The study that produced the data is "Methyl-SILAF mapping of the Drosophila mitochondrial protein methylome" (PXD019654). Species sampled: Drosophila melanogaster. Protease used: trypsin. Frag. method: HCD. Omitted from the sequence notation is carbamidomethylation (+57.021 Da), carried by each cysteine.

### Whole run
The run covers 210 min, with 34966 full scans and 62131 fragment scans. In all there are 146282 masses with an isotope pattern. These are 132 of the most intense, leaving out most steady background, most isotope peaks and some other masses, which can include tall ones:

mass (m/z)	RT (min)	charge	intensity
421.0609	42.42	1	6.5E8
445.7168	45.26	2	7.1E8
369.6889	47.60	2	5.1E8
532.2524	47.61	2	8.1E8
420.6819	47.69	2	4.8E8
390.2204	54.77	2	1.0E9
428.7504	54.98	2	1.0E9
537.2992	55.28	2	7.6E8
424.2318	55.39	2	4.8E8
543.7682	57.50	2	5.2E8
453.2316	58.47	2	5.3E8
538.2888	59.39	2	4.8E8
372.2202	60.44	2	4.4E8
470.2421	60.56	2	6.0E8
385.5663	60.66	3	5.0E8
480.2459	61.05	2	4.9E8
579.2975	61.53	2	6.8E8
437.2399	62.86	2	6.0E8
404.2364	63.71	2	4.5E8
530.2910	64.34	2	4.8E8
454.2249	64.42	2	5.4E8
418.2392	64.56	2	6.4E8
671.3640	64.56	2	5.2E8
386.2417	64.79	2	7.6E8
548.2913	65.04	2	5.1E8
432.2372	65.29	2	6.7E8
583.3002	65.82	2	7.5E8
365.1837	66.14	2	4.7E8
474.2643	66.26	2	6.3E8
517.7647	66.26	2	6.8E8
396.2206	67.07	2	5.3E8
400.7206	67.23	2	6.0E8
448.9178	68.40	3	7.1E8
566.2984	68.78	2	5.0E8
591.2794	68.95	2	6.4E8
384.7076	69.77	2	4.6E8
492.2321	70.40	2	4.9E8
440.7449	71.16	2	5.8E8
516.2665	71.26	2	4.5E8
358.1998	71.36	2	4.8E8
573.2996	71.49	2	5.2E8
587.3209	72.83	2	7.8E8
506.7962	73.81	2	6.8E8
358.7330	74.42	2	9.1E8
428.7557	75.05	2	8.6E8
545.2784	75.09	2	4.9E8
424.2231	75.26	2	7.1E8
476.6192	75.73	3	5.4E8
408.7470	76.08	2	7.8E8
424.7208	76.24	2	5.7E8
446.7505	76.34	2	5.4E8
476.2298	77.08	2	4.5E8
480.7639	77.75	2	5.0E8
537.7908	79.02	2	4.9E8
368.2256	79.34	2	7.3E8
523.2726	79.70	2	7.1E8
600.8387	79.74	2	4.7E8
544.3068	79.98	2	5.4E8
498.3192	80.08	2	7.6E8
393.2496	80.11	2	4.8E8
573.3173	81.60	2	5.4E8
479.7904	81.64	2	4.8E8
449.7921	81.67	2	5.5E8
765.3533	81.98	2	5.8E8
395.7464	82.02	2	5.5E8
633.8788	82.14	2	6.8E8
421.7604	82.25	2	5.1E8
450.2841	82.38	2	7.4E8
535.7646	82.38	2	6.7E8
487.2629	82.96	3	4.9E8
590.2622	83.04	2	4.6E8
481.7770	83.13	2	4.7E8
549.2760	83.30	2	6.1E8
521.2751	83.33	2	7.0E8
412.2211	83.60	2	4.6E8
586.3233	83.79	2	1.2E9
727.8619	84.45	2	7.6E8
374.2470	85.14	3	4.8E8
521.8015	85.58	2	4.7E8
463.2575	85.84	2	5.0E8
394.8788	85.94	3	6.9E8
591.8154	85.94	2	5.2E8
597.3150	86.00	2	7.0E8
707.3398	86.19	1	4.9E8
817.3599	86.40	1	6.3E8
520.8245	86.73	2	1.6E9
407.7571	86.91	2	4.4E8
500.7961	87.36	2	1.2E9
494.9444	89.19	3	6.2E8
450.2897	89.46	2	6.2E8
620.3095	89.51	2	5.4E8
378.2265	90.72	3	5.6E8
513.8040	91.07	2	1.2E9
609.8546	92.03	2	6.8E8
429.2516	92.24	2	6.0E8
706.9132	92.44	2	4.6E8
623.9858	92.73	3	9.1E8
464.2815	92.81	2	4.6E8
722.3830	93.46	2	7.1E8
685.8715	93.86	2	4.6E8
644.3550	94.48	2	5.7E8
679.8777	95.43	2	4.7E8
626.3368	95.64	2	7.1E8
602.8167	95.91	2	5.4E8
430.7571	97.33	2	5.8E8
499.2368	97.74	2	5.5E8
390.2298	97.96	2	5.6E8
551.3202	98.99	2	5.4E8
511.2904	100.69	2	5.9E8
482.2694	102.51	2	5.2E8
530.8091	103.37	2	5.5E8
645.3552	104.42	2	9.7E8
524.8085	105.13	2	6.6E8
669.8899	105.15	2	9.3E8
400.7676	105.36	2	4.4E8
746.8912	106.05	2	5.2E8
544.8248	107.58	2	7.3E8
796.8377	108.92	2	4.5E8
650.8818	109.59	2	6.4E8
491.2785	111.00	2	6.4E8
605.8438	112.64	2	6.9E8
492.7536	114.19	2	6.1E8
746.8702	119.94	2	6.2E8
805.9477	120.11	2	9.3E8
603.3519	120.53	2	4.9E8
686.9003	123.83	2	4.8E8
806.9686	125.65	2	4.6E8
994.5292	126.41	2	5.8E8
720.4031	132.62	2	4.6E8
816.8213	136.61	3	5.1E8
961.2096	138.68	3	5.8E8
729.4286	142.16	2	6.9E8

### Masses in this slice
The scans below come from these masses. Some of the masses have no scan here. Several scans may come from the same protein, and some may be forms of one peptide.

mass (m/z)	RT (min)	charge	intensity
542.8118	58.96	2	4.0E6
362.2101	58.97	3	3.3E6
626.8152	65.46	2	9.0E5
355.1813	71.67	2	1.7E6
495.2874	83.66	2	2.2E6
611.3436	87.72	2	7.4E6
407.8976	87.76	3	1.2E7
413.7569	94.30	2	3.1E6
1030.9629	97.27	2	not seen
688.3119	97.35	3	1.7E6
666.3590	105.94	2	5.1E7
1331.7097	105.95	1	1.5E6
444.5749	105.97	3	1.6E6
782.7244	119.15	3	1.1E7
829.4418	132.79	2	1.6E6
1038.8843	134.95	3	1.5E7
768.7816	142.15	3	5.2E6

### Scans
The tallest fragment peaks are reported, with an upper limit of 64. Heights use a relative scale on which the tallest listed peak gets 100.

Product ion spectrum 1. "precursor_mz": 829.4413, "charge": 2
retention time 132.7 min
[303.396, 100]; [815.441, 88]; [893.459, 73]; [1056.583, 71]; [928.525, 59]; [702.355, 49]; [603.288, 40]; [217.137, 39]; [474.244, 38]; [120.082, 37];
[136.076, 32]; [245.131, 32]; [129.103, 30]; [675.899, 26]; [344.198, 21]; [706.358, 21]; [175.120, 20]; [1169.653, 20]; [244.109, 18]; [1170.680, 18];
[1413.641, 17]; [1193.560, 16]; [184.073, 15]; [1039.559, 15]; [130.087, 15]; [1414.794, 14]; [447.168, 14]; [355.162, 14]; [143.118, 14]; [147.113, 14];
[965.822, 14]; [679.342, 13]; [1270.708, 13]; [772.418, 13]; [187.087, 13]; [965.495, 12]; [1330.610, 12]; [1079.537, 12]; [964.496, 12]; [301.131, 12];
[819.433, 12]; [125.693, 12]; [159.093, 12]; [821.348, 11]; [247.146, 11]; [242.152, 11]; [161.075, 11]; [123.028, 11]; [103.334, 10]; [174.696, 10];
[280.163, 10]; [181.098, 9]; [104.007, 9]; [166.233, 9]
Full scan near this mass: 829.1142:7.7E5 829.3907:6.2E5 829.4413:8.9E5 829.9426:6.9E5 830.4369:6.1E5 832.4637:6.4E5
Interpreted peaks:
175.120 → y1
474.244 → y4
603.288 → y5
702.355 → y6
815.441 → y7
928.525 → y8
1056.583 → y9
1270.708 → y11
244.109 → b2
301.131 → b3
1039.559 → y9-NH3
159.093 → imm W
Best match: GWGSTLQLLVENQGR, 99%
Source protein: Beta galactosidase, isoform A (Gal, Q9VMJ5)

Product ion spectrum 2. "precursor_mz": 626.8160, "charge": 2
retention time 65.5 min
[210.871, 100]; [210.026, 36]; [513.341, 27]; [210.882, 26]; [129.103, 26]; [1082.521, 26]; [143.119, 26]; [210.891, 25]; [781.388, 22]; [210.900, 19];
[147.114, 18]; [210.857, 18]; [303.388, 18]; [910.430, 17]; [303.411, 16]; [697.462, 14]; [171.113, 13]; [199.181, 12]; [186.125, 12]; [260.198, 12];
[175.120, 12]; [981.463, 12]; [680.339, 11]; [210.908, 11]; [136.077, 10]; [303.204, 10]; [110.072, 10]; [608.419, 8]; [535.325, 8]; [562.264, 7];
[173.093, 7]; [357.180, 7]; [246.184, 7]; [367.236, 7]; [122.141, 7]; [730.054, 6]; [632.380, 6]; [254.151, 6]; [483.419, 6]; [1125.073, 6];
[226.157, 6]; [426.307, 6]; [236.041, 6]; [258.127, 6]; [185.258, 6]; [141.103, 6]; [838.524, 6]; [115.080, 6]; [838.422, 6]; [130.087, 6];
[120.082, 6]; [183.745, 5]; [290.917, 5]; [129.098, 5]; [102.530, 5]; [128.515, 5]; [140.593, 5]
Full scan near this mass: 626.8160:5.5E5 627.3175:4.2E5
Interpreted peaks:
175.120 → y1
680.339 → y5
781.388 → y6
910.430 → y7
981.463 → y8
1082.521 → y9
171.113 → b2
254.151 → b3-H2O
143.119 → a2
136.077 → imm Y
Best match: AVTAETYDQVR, 99%
Source protein: Uncharacterized protein (CG6645, Q9VT79)

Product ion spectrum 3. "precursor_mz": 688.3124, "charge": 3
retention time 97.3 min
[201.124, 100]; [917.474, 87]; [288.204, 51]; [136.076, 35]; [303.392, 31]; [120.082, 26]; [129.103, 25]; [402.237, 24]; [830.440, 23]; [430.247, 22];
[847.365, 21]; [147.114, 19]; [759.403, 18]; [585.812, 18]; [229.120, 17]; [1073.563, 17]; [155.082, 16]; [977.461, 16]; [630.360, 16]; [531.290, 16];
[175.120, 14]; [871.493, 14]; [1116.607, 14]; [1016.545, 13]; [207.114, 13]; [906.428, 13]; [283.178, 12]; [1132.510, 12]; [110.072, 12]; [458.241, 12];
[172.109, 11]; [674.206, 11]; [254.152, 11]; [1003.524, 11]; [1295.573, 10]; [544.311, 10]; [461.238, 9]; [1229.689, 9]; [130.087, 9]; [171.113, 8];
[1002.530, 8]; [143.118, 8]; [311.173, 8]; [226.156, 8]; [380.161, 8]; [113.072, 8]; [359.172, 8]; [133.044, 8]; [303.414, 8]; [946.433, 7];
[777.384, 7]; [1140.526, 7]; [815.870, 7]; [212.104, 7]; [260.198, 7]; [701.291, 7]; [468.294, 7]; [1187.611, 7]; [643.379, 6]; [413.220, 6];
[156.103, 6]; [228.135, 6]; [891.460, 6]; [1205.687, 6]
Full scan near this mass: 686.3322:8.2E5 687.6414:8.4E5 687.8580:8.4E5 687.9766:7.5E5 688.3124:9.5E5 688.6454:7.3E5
Interpreted peaks:
147.114 → y1
461.238 → y4
847.365 → y7
946.433 → y8
1132.510 → y9
1295.573 → y10
815.870 → y13^2
229.120 → b2
129.103 → y1-H2O
130.087 → y1-NH3
201.124 → a2
110.072 → imm H
133.044 → imm C(cam)
136.076 → imm Y
Best match: DISDPTHYWVCPEGQEK via the M+2 peak, 98%
Source protein: Uncharacterized protein, isoform A (CG7710, Q9VE43)

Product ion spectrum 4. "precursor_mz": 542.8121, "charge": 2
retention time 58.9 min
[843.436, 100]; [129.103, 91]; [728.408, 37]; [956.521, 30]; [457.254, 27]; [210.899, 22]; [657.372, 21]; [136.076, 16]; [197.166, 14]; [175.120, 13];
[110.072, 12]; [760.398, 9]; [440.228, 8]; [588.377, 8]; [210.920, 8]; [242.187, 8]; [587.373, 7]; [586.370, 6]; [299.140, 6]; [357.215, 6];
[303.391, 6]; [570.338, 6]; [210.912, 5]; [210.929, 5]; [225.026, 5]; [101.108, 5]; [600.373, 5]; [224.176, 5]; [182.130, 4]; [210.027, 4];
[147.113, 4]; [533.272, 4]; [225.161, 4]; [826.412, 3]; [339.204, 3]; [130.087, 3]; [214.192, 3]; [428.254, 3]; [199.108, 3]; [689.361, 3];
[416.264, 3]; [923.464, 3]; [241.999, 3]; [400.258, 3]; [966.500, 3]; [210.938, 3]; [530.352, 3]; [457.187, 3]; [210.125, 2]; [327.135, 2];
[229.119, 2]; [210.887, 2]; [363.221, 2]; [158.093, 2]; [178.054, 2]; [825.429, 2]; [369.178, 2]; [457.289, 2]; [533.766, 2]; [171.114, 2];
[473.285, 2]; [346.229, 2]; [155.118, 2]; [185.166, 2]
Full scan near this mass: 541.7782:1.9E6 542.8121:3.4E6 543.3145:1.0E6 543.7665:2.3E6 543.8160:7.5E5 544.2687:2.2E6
Interpreted peaks:
175.120 → y1
457.254 → y4
570.338 → y5
657.372 → y6
728.408 → y7
843.436 → y8
956.521 → y9
242.187 → b2
357.215 → b3
428.254 → b4
158.093 → y1-NH3
440.228 → y4-NH3
825.429 → y8-H2O
826.412 → y8-NH3
224.176 → b2-H2O
225.161 → b2-NH3
339.204 → b3-H2O
101.108 → a1
214.192 → a2
400.258 → a4
229.119 → internal-ID
Best match: KIDASLPANR, 99%
Source protein: Persulfide dioxygenase ETHE1, mitochondrial (CG30022;CG30023, Q86PD3)
Probable co-eluting peptide: YYASEVAQR, charge 2, m/z 543.77; its peaks: b2 327.135, y4 473.285, y6 689.361, y7 760.398, y8 923.464

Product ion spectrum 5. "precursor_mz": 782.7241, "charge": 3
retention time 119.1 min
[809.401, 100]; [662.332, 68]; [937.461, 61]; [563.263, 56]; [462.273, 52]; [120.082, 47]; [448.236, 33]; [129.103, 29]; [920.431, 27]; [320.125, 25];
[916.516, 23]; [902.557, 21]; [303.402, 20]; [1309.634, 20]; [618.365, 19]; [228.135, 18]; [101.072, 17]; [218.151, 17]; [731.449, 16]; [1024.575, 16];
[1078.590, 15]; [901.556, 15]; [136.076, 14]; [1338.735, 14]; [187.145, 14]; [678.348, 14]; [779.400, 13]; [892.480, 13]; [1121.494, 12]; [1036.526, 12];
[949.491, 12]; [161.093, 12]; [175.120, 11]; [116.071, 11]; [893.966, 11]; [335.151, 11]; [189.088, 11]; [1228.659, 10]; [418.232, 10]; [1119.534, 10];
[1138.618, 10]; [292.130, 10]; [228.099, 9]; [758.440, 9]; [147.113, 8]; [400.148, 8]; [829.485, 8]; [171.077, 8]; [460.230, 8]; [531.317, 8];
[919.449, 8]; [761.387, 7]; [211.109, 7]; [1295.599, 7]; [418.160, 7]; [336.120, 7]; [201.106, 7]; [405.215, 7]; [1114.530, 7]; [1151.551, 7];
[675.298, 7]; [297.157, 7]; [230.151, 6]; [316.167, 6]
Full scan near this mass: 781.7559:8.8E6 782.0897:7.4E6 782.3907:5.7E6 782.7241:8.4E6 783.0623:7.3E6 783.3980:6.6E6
Interpreted peaks: no assignments
Best match: not identified
Seems to contain ions of: TKDGYLTLGTGSDVQFVDLCR, charge 3, m/z 782.39; its peaks: y1 175.120, b2 230.151, y2 335.151, y3 448.236, y4 563.263, y5 662.332, b6 678.348, y6 809.401, b8 892.480, y7 937.461, y8 1036.526, y9 1151.551, y11 1295.599, b13 1309.634

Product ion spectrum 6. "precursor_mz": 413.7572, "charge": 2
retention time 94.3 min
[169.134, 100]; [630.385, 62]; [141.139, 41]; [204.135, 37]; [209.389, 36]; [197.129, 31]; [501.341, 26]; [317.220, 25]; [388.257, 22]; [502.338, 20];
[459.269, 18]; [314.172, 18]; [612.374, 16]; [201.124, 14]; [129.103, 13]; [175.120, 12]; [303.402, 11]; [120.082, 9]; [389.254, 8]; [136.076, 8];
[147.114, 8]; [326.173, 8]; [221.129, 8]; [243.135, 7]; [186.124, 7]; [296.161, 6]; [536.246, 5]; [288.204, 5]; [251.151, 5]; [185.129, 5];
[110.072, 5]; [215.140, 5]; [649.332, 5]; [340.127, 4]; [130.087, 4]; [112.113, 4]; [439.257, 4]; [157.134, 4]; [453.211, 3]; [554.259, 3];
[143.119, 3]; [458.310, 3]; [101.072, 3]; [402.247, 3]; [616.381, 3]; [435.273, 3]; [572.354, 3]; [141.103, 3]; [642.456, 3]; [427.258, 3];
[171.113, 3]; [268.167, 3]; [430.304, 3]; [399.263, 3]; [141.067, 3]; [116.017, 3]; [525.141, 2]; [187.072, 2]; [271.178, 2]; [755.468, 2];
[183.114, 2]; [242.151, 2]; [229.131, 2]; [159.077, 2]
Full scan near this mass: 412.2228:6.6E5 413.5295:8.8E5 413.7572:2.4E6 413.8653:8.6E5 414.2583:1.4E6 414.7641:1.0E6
Interpreted peaks: no assignments
Best match: no peptide assigned
Seems to contain ions of: DSHITLIGLNR, charge 3, m/z 413.57; its peaks: y1 175.120, b3 340.127, y3 402.247, b4 453.211, y4 459.269, b5 554.259, y5 572.354

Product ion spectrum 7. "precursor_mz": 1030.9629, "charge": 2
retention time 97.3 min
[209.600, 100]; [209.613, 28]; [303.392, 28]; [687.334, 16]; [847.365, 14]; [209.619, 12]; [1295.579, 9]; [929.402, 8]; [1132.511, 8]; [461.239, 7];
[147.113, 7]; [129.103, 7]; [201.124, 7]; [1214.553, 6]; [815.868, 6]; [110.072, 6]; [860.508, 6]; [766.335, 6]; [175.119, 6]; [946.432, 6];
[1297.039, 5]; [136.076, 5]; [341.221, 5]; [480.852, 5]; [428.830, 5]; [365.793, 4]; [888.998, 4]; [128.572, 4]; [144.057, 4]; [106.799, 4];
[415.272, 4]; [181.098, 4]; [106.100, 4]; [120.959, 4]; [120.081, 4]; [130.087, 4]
Interpreted peaks:
147.113 → y1
461.239 → y4
687.334 → y6
847.365 → y7
946.432 → y8
1132.511 → y9
1295.579 → y10
815.868 → y13^2
766.335 → b7
929.402 → b8
1214.553 → b10
129.103 → y1-H2O
130.087 → y1-NH3
201.124 → a2
110.072 → imm H
136.076 → imm Y
Best match: DISDPTHYWVCPEGQEK, 99%
Source protein: Uncharacterized protein, isoform A (CG7710, Q9VE43)

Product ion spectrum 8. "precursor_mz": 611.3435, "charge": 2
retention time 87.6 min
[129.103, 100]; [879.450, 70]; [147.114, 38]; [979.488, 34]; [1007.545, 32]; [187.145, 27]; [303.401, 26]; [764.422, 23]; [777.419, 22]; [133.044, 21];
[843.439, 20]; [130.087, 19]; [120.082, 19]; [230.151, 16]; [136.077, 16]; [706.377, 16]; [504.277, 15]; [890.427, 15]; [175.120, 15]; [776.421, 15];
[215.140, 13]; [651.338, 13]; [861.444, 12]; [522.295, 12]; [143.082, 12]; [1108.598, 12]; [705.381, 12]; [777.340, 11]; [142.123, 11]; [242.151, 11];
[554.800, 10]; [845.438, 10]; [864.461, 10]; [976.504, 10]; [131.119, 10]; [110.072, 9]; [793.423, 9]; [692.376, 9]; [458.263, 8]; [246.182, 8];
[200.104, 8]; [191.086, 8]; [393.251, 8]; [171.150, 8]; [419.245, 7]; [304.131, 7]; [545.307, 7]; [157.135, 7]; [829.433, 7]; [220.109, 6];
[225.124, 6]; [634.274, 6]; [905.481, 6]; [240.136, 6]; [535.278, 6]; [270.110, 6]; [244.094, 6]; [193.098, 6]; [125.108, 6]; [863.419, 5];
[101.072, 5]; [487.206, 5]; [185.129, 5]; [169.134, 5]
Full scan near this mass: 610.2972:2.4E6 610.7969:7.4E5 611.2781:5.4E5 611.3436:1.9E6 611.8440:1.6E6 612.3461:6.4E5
Interpreted peaks:
147.114 → y1
246.182 → y2
393.251 → y3
522.295 → y4
651.338 → y5
764.422 → y6
879.450 → y7
1007.545 → y8
504.277 → y8^2
1108.598 → y9
554.800 → y9^2
215.140 → b2
458.263 → b4
829.433 → b7
976.504 → b8
129.103 → y1-H2O
130.087 → y1-NH3
861.444 → y7-H2O
187.145 → a2
487.206 → internal-DIEE
120.082 → imm F
Best match: LTKDIEEFVK, 99%
Source protein: Persulfide dioxygenase ETHE1, mitochondrial (CG30022;CG30023, Q86PD3)

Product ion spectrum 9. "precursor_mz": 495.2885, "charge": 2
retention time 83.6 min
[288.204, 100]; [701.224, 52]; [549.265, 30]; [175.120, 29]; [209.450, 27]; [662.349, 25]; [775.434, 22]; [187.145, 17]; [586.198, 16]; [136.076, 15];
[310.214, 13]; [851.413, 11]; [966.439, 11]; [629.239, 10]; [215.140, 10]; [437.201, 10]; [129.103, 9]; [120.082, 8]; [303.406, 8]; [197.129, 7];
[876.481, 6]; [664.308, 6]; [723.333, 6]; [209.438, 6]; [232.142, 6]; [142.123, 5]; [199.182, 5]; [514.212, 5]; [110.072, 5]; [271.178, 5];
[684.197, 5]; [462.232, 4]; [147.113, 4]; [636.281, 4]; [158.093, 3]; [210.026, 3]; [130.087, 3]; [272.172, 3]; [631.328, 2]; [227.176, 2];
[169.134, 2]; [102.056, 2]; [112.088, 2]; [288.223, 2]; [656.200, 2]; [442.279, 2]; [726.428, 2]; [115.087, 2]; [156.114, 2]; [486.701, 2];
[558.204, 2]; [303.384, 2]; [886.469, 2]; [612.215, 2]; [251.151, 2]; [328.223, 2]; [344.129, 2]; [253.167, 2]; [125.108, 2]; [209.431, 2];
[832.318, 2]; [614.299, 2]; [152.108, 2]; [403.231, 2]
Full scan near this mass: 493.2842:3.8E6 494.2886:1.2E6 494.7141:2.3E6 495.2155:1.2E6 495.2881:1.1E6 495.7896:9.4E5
Interpreted peaks:
175.120 → y1
232.142 → y2
462.232 → y4
549.265 → y5
662.349 → y6
775.434 → y7
876.481 → y8
215.140 → b2
328.223 → b3
158.093 → y1-NH3
197.129 → b2-H2O
310.214 → b3-H2O
187.145 → a2
102.056 → imm E
112.088 → imm R-NH3
Best match: LTLLSTEGR, 99%
Source protein: Beta galactosidase, isoform A (Gal, Q9VMJ5)

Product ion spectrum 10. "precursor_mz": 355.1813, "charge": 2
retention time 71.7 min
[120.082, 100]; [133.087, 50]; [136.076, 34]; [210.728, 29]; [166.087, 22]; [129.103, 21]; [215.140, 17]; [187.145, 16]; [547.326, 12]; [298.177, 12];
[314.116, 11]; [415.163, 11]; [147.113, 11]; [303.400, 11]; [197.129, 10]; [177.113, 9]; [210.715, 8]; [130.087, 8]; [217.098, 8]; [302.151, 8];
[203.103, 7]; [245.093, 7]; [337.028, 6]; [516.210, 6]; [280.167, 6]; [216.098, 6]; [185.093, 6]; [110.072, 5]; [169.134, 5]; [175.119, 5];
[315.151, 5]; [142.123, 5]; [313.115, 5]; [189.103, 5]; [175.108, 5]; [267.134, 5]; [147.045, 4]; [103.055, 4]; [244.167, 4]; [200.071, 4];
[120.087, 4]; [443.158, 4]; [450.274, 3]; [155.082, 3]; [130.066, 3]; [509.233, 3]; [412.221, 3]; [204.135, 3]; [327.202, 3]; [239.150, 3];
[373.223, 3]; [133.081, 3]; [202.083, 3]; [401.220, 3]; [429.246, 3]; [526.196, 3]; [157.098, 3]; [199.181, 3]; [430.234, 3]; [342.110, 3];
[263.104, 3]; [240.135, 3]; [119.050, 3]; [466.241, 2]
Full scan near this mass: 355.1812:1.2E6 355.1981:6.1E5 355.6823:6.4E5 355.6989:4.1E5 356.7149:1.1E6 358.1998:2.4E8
Interpreted peaks: no assignments
Best match: no peptide assigned

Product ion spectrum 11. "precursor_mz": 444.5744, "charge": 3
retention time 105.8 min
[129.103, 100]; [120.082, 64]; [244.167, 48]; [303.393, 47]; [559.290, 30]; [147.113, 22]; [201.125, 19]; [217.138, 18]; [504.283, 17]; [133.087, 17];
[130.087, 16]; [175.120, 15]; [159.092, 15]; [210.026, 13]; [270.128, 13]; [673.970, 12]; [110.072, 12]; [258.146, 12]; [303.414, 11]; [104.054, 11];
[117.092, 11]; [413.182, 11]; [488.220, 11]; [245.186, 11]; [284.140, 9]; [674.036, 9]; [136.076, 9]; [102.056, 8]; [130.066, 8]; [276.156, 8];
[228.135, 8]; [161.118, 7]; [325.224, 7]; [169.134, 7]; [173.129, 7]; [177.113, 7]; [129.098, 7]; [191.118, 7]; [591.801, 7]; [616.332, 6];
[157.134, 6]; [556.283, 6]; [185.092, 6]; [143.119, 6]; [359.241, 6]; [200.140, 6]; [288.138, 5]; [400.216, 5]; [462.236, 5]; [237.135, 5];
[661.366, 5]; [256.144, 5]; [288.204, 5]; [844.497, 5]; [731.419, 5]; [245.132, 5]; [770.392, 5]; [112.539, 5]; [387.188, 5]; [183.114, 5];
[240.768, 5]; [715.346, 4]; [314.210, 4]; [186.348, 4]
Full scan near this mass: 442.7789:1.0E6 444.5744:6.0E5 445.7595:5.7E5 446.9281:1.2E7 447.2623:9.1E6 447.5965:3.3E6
Interpreted peaks:
147.113 → y1
244.167 → y2
504.283 → y4
731.419 → y6
844.497 → y7
245.132 → b2
488.220 → b4
715.346 → b6
129.103 → y1-H2O
130.087 → y1-NH3
217.138 → a2
102.056 → imm E
104.054 → imm M
136.076 → imm Y
Best match: IMENLNLPYPK, 99%
Source protein: Persulfide dioxygenase ETHE1, mitochondrial (CG30022;CG30023, Q86PD3)

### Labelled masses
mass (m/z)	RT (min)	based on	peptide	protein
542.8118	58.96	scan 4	KIDASLPANR	Persulfide dioxygenase ETHE1, mitochondrial (Q86PD3)
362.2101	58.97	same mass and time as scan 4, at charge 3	KIDASLPANR	Persulfide dioxygenase ETHE1, mitochondrial (Q86PD3)
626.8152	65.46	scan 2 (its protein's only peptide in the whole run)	AVTAETYDQVR	Uncharacterized protein (Q9VT79) (rests on one peptide)
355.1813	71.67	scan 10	unlabelled	-
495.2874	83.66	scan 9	LTLLSTEGR	Gal
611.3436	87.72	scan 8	LTKDIEEFVK	Persulfide dioxygenase ETHE1, mitochondrial (Q86PD3)
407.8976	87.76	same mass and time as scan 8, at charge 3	LTKDIEEFVK	Persulfide dioxygenase ETHE1, mitochondrial (Q86PD3)
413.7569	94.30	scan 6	unlabelled	-
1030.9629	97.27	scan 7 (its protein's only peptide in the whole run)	DISDPTHYWVCPEGQEK	Uncharacterized protein, isoform A (Q9VE43) (rests on one peptide)
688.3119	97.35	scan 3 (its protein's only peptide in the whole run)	DISDPTHYWVCPEGQEK via the M+2 peak	Uncharacterized protein, isoform A (Q9VE43) (rests on one peptide)
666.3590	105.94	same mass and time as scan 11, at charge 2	IMENLNLPYPK	Persulfide dioxygenase ETHE1, mitochondrial (Q86PD3)
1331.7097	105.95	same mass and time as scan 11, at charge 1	IMENLNLPYPK	Persulfide dioxygenase ETHE1, mitochondrial (Q86PD3)
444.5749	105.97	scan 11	IMENLNLPYPK	Persulfide dioxygenase ETHE1, mitochondrial (Q86PD3)
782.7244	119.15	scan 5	unlabelled	-
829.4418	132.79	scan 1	GWGSTLQLLVENQGR	Gal
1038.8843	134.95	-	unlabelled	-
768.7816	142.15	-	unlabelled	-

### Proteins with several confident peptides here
- Scans 1 and 9: 2 peptides of Beta galactosidase, isoform A (Gal, Q9VMJ5). These scans cover residues 403-411 and 489-503 of its 672 residues.
- Scans 4, 8 and 11: 3 peptides of Persulfide dioxygenase ETHE1, mitochondrial (CG30022;CG30023, Q86PD3). These scans cover residues 239-269 of its 279 residues.